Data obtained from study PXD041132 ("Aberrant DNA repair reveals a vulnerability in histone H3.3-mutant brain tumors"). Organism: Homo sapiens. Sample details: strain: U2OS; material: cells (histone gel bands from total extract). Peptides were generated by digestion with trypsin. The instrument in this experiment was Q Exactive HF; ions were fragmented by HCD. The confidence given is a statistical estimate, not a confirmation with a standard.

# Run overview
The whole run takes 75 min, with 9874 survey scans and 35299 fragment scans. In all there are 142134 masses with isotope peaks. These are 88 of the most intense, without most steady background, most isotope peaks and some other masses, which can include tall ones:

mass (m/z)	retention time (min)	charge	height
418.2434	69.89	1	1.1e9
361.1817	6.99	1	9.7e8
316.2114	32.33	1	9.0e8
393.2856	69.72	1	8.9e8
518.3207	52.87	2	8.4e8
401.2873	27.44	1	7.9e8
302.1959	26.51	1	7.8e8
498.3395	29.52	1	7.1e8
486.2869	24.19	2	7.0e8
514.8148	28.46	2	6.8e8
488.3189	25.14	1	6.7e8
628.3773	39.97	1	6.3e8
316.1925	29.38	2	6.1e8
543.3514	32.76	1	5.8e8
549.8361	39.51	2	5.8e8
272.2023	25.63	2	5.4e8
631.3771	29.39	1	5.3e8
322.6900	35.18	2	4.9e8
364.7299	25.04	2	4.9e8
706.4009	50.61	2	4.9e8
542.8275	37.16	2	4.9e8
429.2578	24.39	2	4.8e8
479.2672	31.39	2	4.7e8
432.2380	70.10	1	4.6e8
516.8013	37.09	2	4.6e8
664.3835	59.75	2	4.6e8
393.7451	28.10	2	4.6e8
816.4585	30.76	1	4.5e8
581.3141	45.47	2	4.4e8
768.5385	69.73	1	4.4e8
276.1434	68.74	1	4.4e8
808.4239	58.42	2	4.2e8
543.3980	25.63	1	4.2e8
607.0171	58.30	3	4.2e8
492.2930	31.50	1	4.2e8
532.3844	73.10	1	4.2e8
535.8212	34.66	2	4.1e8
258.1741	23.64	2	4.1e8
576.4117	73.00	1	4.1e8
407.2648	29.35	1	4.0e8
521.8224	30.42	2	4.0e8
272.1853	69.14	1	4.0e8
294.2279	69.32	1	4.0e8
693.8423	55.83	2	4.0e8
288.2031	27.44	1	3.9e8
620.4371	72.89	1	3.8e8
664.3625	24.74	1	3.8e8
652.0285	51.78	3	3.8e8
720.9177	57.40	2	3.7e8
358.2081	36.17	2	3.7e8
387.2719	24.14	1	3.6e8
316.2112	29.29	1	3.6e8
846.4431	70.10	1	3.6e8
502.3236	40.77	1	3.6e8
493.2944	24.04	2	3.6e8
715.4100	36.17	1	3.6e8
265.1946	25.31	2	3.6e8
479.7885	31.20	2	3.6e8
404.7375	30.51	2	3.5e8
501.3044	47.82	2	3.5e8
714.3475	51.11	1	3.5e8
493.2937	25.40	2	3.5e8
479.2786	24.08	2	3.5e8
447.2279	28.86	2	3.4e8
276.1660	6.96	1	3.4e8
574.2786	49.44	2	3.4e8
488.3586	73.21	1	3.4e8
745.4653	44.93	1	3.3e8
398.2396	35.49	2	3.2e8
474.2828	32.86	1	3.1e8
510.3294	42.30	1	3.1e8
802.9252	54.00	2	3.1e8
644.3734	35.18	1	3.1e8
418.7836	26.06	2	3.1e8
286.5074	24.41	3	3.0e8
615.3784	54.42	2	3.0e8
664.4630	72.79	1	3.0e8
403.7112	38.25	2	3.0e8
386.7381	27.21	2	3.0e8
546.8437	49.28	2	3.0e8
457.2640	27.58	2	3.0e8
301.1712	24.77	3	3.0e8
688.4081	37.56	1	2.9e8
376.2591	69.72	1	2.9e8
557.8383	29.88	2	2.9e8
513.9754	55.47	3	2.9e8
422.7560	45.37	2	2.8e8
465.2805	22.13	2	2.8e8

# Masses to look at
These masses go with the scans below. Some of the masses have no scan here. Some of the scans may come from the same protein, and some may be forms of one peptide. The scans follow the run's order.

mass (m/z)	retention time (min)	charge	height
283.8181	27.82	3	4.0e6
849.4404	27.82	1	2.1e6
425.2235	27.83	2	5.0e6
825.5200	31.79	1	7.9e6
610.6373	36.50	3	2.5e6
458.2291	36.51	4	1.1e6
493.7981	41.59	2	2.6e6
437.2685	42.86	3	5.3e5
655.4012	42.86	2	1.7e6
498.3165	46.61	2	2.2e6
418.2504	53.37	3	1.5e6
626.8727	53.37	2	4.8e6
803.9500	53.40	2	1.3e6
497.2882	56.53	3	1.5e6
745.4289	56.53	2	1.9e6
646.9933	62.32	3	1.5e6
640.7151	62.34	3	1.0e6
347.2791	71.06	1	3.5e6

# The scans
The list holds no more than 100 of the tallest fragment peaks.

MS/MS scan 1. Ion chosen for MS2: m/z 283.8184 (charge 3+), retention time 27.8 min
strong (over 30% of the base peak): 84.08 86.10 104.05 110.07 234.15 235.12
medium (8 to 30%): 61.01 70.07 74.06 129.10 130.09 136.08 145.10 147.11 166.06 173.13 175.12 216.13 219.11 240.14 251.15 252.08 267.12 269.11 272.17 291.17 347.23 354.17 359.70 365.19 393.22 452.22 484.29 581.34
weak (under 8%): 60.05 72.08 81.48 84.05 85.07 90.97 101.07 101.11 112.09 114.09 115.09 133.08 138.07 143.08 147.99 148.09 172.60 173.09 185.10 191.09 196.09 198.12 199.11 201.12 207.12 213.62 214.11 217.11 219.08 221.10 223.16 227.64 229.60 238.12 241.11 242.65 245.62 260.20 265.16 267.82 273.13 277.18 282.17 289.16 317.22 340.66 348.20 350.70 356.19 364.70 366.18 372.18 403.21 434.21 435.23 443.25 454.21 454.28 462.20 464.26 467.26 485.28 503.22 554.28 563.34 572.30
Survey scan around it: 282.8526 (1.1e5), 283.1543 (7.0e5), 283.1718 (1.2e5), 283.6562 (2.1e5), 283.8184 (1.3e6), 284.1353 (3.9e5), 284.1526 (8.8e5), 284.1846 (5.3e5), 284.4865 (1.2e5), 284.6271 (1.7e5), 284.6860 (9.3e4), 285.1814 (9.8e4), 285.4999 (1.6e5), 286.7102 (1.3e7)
Annotated peaks: {"60.05": "immonium S", "70.07": "immonium P", "74.06": "y1++", "84.08": "immonium K-NH3", "86.10": "immonium L/I", "101.11": "immonium K", "104.05": "immonium M", "110.07": "immonium H", "129.10": "y1-H2O", "130.09": "y1-NH3", "147.11": "y1", "173.13": "LS-CO internal", "201.12": "LS internal", "207.12": "HP-CO internal", "216.13": "y2-H2O", "223.16": "HL-CO internal", "234.15": "y2", "235.12": "HP internal", "240.14": "y6+++", "241.11": "a2", "242.65": "y4++", "251.15": "HL internal", "269.11": "b2", "282.17": "y5-H2O++", "291.17": "y5++", "347.23": "y3", "348.20": "PHL internal", "350.70": "y6-H2O++", "359.70": "y6++", "372.18": "HPH internal", "435.23": "PHLS internal", "484.29": "y4", "503.22": "b4", "563.34": "y5-H2O", "581.34": "y5"}
Possible identities:
1. MHPHLSK - confident

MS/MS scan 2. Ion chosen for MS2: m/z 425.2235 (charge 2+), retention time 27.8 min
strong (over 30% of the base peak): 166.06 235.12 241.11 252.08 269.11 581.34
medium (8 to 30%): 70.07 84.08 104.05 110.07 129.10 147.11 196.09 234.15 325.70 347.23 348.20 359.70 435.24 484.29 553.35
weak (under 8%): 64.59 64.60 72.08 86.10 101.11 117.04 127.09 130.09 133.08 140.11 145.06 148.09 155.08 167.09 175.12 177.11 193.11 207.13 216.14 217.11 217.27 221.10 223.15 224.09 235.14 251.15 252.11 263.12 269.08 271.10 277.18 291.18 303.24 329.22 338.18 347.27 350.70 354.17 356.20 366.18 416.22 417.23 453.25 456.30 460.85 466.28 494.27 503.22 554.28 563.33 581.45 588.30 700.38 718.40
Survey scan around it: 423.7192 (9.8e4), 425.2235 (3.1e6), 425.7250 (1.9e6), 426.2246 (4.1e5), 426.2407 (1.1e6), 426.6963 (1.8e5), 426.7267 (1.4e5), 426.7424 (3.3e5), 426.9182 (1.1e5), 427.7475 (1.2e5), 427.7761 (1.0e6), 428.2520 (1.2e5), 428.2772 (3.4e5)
The same neutral mass as scan 1, in a different charge state and at about the same time. Recurring here: that scan's b4, y1, y2, y3, y4, y5, y5++ and y6++.
Annotated peaks: {"70.07": "immonium P", "84.08": "immonium K-NH3", "86.10": "immonium L/I", "101.11": "immonium K", "104.05": "immonium M", "110.07": "immonium H", "129.10": "y1-H2O", "130.09": "y1-NH3", "147.11": "y1", "207.13": "HP-CO internal", "216.14": "y2-H2O", "223.15": "HL-CO internal", "234.15": "y2", "235.12": "HP internal", "241.11": "a2", "251.15": "HL internal", "252.11": "b4++", "269.11": "b2", "291.18": "y5++", "329.22": "y3-H2O", "338.18": "HLS internal", "347.23": "y3", "348.20": "PHL internal", "350.70": "y6-H2O++", "359.70": "y6++", "416.22": "precursor-H2O++", "435.24": "PHLS internal", "466.28": "y4-H2O", "484.29": "y4", "503.22": "b4", "563.33": "y5-H2O", "581.34": "y5", "700.38": "y6-H2O", "718.40": "y6"}
Possible identities:
1. MHPHLSK - confident

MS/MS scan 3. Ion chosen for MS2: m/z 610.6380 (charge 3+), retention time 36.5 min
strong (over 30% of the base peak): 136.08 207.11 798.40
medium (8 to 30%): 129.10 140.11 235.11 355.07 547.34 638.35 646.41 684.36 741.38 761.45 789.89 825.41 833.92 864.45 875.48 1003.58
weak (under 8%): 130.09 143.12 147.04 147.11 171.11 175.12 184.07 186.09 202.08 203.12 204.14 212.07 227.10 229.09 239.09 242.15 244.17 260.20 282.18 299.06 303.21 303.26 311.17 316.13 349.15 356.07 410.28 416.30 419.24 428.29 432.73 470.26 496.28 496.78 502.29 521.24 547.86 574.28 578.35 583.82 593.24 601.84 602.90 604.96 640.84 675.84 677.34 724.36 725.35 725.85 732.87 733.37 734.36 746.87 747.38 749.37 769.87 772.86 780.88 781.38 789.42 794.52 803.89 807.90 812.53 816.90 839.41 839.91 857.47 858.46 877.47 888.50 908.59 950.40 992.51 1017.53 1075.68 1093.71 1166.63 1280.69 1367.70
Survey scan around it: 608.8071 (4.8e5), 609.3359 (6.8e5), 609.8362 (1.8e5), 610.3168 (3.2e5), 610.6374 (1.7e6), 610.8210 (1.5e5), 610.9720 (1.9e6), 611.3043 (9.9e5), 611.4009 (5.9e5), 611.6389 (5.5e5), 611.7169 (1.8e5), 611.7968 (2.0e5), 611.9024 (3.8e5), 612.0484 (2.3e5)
Annotated peaks: {"129.10": "y1-H2O", "130.09": "y1-NH3", "136.08": "immonium Y", "147.11": "y1", "184.07": "NS-H2O internal", "186.09": "AN internal", "202.08": "NS internal", "207.11": "a2", "229.09": "NN internal", "235.11": "b2", "303.21": "y2", "316.13": "NNS internal", "349.15": "b3", "416.30": "y3", "502.29": "y8++", "547.34": "y4", "583.82": "y9++", "604.96": "precursor-NH3+++", "640.84": "y10++", "646.41": "y5", "684.36": "y11++", "732.87": "y12-NH3++", "741.38": "y12++", "761.45": "y6", "789.89": "y13-NH3++", "798.40": "y13++", "825.41": "y14-NH3++", "833.92": "y14++", "857.47": "y7-H2O", "858.46": "y7-NH3", "875.48": "y7", "1003.58": "y8", "1166.63": "y9", "1280.69": "y10", "1367.70": "y11"}
Possible identities:
1. YANNSNYKNDVMIRK - confident

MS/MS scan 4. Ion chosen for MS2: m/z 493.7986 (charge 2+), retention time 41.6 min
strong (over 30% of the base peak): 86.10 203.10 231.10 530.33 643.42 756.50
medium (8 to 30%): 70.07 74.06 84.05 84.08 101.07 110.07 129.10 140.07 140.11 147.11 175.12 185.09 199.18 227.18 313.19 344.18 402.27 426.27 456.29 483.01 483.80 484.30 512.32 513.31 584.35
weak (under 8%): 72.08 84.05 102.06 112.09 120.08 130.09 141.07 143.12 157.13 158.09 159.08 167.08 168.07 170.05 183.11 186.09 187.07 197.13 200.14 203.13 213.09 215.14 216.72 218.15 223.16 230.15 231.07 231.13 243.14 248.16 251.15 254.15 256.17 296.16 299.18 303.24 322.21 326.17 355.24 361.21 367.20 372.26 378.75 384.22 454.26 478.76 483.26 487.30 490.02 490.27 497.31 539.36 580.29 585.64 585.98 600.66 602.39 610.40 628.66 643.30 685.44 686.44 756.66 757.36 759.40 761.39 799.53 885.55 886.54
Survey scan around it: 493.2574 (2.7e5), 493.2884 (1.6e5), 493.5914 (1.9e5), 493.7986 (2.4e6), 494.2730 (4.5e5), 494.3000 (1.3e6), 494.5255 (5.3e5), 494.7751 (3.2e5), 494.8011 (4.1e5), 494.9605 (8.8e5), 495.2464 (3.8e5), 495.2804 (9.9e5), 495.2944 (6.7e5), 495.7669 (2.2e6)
Annotated peaks: {"74.06": "a1", "84.05": "immonium E-H2O", "84.08": "immonium K-NH3", "86.10": "immonium L/I", "101.07": "immonium Q", "102.06": "immonium E", "129.10": "y1-H2O", "130.09": "y1-NH3", "147.11": "y1", "199.18": "LI-CO internal", "200.14": "y2-H2O", "203.10": "a2", "213.09": "b2-H2O", "215.14": "EL-CO internal", "218.15": "y2", "227.18": "LI internal", "231.10": "b2", "243.14": "EL internal", "256.17": "K(+56.03)A internal", "313.19": "QK(+56.03) internal", "322.21": "y5++", "326.17": "b3-H2O", "344.18": "b3", "355.24": "LIQ internal", "378.75": "y6++", "384.22": "QK(+56.03)A internal", "402.27": "y3", "426.27": "IQK(+56.03) internal", "497.31": "IQK(+56.03)A internal", "512.32": "y4-H2O", "513.31": "y4-NH3", "530.33": "y4", "539.36": "LIQK(+56.03) internal", "643.42": "y5", "756.50": "y6", "885.55": "y7"}
Possible identities:
1. TELIQK(+56.03)AK - fairly confident

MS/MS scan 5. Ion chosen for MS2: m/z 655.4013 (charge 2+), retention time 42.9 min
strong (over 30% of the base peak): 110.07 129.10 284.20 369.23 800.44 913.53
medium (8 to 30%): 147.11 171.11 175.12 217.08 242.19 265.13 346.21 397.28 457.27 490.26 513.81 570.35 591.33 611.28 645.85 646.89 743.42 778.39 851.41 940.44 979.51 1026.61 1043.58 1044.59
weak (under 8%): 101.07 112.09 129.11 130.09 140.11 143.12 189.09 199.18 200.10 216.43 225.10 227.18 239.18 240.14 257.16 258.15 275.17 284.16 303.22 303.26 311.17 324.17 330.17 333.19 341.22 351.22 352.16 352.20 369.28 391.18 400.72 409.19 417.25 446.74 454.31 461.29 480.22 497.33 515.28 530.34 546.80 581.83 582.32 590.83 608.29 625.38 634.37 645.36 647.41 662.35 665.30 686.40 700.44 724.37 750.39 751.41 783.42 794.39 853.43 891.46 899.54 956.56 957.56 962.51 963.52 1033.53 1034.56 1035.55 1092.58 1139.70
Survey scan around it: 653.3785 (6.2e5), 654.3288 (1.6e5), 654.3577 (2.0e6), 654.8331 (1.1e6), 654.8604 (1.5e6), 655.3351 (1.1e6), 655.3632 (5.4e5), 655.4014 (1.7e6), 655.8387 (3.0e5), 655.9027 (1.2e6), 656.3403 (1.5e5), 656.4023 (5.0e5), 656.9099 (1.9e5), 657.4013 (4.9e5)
Annotated peaks: {"101.07": "immonium Q", "112.09": "immonium R-NH3", "129.11": "immonium R", "143.12": "a2", "171.11": "b2", "175.12": "y1", "284.20": "b3", "333.19": "y3", "341.22": "LIGG internal", "397.28": "b4", "400.72": "y8++", "457.27": "y9++", "461.29": "y4", "513.81": "y10++", "570.35": "y11++", "646.89": "precursor-NH3++", "686.40": "y6", "743.42": "y7", "783.42": "y8-NH3", "800.44": "y8", "913.53": "y9", "1026.61": "y10", "1139.70": "y11"}
Possible identities:
1. AVILIGGPQKGTR - confident
Looks chimeric with: SEIKGFYDPPR, charge 2, m/z 654.83; its peaks: b2 217.08, b3 330.17, y3 369.23, b5 515.28, b6 662.35, y6 794.39, y7 851.41, b8 940.44, y8 979.51

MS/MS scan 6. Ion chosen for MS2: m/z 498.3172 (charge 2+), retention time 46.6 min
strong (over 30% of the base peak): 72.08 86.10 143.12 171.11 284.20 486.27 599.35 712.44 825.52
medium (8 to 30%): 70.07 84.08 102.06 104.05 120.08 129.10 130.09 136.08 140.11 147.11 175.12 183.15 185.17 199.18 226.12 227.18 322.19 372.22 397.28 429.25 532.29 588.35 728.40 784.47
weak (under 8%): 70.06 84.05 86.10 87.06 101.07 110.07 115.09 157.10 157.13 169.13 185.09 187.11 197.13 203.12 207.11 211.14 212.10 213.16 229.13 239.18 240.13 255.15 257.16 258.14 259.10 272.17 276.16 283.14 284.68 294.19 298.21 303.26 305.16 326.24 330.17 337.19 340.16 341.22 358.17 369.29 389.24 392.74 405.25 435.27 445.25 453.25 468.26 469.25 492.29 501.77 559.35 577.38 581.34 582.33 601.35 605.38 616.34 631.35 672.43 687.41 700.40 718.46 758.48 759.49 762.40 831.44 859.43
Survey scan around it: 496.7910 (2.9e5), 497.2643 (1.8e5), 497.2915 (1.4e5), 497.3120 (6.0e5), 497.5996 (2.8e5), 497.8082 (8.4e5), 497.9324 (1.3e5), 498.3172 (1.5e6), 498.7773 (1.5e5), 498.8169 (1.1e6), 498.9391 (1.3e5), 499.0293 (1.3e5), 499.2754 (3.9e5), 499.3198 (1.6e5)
Against scan 5, this peptide measures about 314.17 Da lighter. The peaks in common include scan 5's b2, b3 and b4. Moved by the same mass: scan 5's y6 to 372.22 (y3 here), y7 to 429.25 (y4 here), y8 to 486.27 (y5 here), y9 to 599.35 (y6 here), y10 to 712.44 (y7 here).
Annotated peaks: {"70.07": "immonium P", "72.08": "immonium V", "84.05": "immonium Q-NH3", "84.08": "immonium K-NH3", "86.10": "immonium L/I", "101.07": "immonium Q", "129.10": "y1-H2O", "130.09": "y1-NH3", "143.12": "a2", "147.11": "y1", "171.11": "b2", "185.17": "VI-CO internal", "199.18": "IL-CO internal", "212.10": "GGP internal", "213.16": "VI internal", "226.12": "PQ internal", "227.18": "IL internal", "257.16": "y2-H2O", "258.14": "y2-NH3", "283.14": "GPQ internal", "284.20": "b3", "326.24": "VIL internal", "340.16": "GGPQ internal", "341.22": "LIGG internal", "369.29": "a4", "372.22": "y3", "397.28": "b4", "429.25": "y4", "469.25": "y5-NH3", "486.27": "y5", "582.33": "y6-NH3", "599.35": "y6", "712.44": "y7", "825.52": "y8"}
Possible identities:
1. AVILIGGPQK - confident

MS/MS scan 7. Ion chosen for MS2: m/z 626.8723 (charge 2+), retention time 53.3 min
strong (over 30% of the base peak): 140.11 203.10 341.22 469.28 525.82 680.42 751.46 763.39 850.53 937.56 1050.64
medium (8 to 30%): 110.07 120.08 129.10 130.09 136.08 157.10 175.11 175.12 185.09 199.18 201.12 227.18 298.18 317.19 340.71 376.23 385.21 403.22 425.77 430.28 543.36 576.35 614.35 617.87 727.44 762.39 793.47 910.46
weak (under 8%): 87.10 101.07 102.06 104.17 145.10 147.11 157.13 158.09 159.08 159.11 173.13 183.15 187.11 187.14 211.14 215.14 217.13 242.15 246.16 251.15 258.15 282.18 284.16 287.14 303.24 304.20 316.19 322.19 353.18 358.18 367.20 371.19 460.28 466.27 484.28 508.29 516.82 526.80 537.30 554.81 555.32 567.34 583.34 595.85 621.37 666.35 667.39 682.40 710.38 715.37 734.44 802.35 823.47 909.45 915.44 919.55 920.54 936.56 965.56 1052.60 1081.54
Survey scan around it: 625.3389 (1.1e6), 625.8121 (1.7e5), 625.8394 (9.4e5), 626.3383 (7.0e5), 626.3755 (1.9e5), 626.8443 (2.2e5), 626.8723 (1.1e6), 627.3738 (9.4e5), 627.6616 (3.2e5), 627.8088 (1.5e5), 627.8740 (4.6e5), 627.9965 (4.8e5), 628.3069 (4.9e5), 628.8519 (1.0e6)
Annotated peaks: {"110.07": "immonium H", "158.09": "y1-NH3", "159.11": "SV-CO internal", "173.13": "IS-CO internal", "175.11": "a2", "175.12": "y1", "185.09": "b2-H2O", "187.11": "SV internal", "187.14": "TI-CO internal", "199.18": "LL-CO internal", "201.12": "IS internal", "203.10": "b2", "215.14": "TI internal", "227.18": "LL internal", "246.16": "y2", "251.15": "HL internal", "258.15": "SVA internal", "298.18": "b3-H2O", "316.19": "b3", "317.19": "y3", "322.19": "AHL internal", "340.71": "y6++", "376.23": "y7++", "385.21": "b4-H2O", "403.22": "b4", "425.77": "y8++", "430.28": "y4", "460.28": "y9-H2O++", "469.28": "y9++", "484.28": "b5-H2O", "516.82": "y10-H2O++", "525.82": "y10++", "543.36": "y5", "555.32": "b6-H2O", "567.34": "y11-H2O++", "576.35": "y11++", "617.87": "precursor-H2O++", "680.42": "y6", "710.38": "b7", "751.46": "y7", "823.47": "b8", "850.53": "y8", "919.55": "y9-H2O", "920.54": "y9-NH3", "936.56": "b9", "937.56": "y9", "1050.64": "y10"}
Possible identities:
1. TTISVAHLLAAR - confident

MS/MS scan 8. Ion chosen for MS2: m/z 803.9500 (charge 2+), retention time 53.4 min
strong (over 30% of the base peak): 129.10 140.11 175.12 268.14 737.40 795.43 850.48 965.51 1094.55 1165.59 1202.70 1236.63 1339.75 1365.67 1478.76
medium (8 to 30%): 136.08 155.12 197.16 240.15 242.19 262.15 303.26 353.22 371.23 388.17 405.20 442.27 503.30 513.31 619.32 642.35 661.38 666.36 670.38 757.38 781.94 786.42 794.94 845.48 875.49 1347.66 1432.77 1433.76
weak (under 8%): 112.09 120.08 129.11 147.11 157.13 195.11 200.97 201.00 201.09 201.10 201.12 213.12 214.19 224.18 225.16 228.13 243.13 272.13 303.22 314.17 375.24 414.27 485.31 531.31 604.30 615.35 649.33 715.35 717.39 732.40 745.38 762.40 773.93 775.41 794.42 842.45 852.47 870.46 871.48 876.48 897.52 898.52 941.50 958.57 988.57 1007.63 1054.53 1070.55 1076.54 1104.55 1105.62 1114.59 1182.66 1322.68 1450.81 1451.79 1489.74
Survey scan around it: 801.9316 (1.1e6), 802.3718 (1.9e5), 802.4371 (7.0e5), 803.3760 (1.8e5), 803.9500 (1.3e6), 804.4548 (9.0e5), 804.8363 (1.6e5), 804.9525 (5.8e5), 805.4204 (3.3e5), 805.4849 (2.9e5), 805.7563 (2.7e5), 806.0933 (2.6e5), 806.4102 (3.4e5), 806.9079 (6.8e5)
Annotated peaks: {"112.09": "immonium R-NH3", "120.08": "immonium F", "129.11": "immonium R", "175.12": "y1", "240.15": "a2", "268.14": "b2", "272.13": "y2-NH3", "388.17": "b3-NH3", "405.20": "b3", "615.35": "b11-H2O++", "619.32": "y6", "649.33": "b5", "670.38": "y12++", "732.40": "y7", "745.38": "b6-NH3", "762.40": "b6", "794.94": "precursor-H2O++", "795.43": "precursor-NH3++", "845.48": "y8", "875.49": "b7", "958.57": "y9", "988.57": "b8", "1105.62": "y10", "1202.70": "y11", "1339.75": "y12", "1432.77": "b13", "1433.76": "b13 13C"}
Possible identities:
1. (-17.03)-QRHPFLLLGTTANR - fairly confident
Looks chimeric with: KLEAAEDIAYQLSR, charge 2, m/z 803.93; its peaks: b2 242.19, y2 262.15, b3 371.23, y3 375.24, b4 442.27, y4 503.30, b6 642.35, y5 666.36, y6 737.40, b7 757.38, y7 850.48, b8 870.46, b9 941.50, y8 965.51, y9 1094.55, b10 1104.55, y10 1165.59, y11 1236.63, y12 1365.67

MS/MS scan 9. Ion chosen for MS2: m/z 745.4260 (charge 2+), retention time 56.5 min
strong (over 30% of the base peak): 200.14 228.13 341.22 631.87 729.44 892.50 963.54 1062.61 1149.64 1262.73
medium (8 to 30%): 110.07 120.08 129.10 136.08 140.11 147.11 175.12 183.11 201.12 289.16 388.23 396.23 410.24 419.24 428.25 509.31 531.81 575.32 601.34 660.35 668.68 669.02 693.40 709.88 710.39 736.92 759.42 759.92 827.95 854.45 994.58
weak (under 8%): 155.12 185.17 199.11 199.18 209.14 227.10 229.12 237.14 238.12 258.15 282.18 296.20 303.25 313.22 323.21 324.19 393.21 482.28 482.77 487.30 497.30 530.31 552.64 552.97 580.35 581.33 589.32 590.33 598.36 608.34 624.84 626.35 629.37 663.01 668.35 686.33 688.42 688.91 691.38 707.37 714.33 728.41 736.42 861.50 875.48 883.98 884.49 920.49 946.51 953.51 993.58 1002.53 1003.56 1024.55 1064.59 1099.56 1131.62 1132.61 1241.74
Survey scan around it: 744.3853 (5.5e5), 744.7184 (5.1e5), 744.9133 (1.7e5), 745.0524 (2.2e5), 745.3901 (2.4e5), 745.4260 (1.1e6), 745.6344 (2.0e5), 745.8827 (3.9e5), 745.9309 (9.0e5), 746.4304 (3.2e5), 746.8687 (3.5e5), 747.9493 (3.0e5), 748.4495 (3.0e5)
Annotated peaks: {"136.08": "immonium Y", "175.12": "y1", "183.11": "LS-H2O internal", "200.14": "a2", "201.12": "LS internal", "228.13": "b2", "258.15": "SVA internal", "289.16": "y3", "313.22": "a3", "323.21": "b3-H2O", "324.19": "b3-NH3", "341.22": "b3", "388.23": "y4", "410.24": "b4-H2O", "428.25": "b4", "487.30": "y5", "509.31": "b5-H2O", "531.81": "y10++", "575.32": "y11++", "580.35": "b6-H2O", "581.33": "b6-NH3", "598.36": "b6", "601.34": "y6", "631.87": "y12++", "729.44": "y7", "736.42": "precursor-H2O++", "736.92": "precursor-NH3++", "892.50": "y8", "946.51": "y9-NH3", "963.54": "y9", "1003.56": "b9", "1062.61": "y10", "1131.62": "y11-H2O", "1132.61": "y11-NH3", "1149.64": "y11", "1262.73": "y12"}
Possible identities:
1. NLLSVAYKNVVGGR - confident

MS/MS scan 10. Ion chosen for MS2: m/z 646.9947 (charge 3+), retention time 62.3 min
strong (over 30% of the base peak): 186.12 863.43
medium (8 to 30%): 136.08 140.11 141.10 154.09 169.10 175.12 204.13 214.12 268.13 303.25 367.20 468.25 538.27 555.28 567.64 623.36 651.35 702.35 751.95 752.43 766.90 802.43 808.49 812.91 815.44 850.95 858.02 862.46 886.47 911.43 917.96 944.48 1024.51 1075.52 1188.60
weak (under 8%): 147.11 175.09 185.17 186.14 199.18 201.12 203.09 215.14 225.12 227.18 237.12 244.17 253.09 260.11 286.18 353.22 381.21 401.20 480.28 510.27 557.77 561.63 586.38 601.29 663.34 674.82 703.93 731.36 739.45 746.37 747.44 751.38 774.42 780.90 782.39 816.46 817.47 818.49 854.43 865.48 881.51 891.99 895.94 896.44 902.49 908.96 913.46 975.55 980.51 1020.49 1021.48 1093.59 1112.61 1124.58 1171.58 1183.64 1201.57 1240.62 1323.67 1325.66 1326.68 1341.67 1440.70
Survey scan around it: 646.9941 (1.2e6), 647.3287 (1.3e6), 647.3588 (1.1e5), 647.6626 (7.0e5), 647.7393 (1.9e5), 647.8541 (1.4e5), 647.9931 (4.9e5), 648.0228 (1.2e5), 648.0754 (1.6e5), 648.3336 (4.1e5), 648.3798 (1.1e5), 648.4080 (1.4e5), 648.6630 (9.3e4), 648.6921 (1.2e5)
Annotated peaks: {"136.08": "immonium Y", "147.11": "y1", "186.12": "a2", "201.12": "VT internal", "204.13": "y2", "214.12": "b2", "253.09": "DH internal", "286.18": "TK(+56.03) internal", "367.20": "y3", "401.20": "TK(+56.03)D internal", "468.25": "y4", "538.27": "y9++", "555.28": "y5", "663.34": "y11++", "702.35": "y6", "751.38": "b6", "812.91": "y13++", "815.44": "y7", "854.43": "y14-H2O++", "863.43": "y14++", "944.48": "y8", "1075.52": "y9", "1171.58": "y10-NH3", "1188.60": "y10", "1325.66": "y11", "1440.70": "y12"}
Possible identities:
1. NVTK(+56.03)DHIMEIFSTYGK - fairly confident

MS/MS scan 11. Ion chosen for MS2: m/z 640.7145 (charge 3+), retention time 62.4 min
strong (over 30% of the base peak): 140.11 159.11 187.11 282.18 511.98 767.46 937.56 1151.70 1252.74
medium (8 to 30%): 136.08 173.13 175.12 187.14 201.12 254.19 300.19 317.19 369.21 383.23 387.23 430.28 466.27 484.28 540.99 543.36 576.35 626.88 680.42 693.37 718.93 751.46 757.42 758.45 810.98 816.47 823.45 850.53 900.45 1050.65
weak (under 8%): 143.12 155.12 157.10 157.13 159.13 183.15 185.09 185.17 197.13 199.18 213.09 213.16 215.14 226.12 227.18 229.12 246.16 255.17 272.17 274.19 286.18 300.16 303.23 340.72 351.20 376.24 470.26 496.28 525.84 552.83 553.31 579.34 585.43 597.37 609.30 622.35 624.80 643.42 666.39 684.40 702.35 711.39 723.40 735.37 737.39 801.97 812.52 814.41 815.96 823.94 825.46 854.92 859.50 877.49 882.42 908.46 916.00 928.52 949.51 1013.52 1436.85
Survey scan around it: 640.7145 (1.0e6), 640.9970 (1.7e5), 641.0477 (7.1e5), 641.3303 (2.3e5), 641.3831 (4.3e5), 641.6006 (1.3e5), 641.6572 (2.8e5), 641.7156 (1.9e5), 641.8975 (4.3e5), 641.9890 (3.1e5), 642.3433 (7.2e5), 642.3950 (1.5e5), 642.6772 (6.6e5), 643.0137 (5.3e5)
Compared with scan 7, the neutral mass is about 667.39 Da heavier. The peaks in common include scan 7's y6, y6++, y7, y7++, y8, y9, y10 and y11++.
Annotated peaks: {"157.10": "SP-CO internal", "159.11": "a2", "173.13": "LS-CO internal", "175.12": "y1", "185.09": "SP internal", "185.17": "VL-CO internal", "187.11": "b2", "187.14": "TI-CO internal", "197.13": "TI-H2O internal", "199.18": "LL-CO internal", "201.12": "LS internal", "213.16": "VL internal", "215.14": "TI internal", "227.18": "LL internal", "246.16": "y2", "282.18": "b3-H2O", "286.18": "K(+56.03)T internal", "300.19": "b3", "317.19": "y3", "340.72": "y6++", "369.21": "b4-H2O", "376.24": "y7++", "383.23": "PK(+56.03)T internal", "387.23": "b4", "430.28": "y4", "466.27": "b5-H2O", "484.28": "b5", "540.99": "y15+++", "543.36": "y5", "576.35": "y11++", "597.37": "PK(+56.03)TTI internal", "626.88": "y12++", "680.42": "y6", "684.40": "PK(+56.03)TTIS internal", "718.93": "y13++", "751.46": "y7", "767.46": "y14++", "801.97": "y15-H2O++", "810.98": "y15++", "850.53": "y8", "937.56": "y9", "1050.65": "y10", "1151.70": "y11", "1252.74": "y12", "1436.85": "y13"}
Possible identities:
1. SVLSPK(+56.03)TTISVAHLLAAR - fairly confident

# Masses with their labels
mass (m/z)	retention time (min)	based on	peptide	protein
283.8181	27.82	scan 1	MHPHLSK	RNPS1
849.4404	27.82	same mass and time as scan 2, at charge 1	MHPHLSK	RNPS1
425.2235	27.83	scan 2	MHPHLSK	RNPS1
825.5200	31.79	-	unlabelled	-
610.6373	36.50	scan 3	YANNSNYKNDVMIRK	MAGOHB (or a close relative)
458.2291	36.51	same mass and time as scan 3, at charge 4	YANNSNYKNDVMIRK	MAGOHB (or a close relative)
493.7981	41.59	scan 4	TELIQK(+56.03)AK	YWHAQ
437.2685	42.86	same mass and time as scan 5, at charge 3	AVILIGGPQKGTR	GMPPA
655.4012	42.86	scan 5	AVILIGGPQKGTR	GMPPA
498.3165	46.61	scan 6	AVILIGGPQK	GMPPA
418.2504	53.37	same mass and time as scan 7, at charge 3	TTISVAHLLAAR	FAM98A
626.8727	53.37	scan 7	TTISVAHLLAAR	FAM98A
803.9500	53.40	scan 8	(-17.03)-QRHPFLLLGTTANR	GMPPA
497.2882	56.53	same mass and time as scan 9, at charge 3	NLLSVAYKNVVGGR	YWHAQ
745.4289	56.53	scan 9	NLLSVAYKNVVGGR	YWHAQ
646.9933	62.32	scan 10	NVTK(+56.03)DHIMEIFSTYGK	RNPS1
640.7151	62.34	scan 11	SVLSPK(+56.03)TTISVAHLLAAR	FAM98A
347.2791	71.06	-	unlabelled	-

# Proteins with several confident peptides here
- Scans 1, 2 and 10: 2 peptides of RNA-binding protein with serine-rich domain 1 (RNPS1, Q15287). These scans cover residues 171-186 and 197-203 of its 305 residues.
- Scans 4 and 9: 2 peptides of 14-3-3 protein theta (YWHAQ, P27348). These scans cover residues 4-11 and 42-55 of its 245 residues.
- Scans 5, 6 and 8: 3 peptides of Mannose-1-phosphate guanylyltransferase regulatory subunit alpha (GMPPA, Q96IJ6). These scans cover residues 4-16 and 133-146 of its 420 residues.
- Scans 7 and 11: 2 peptides of Protein FAM98A (FAM98A, Q8NCA5). These scans cover residues 255-272 of its 518 residues.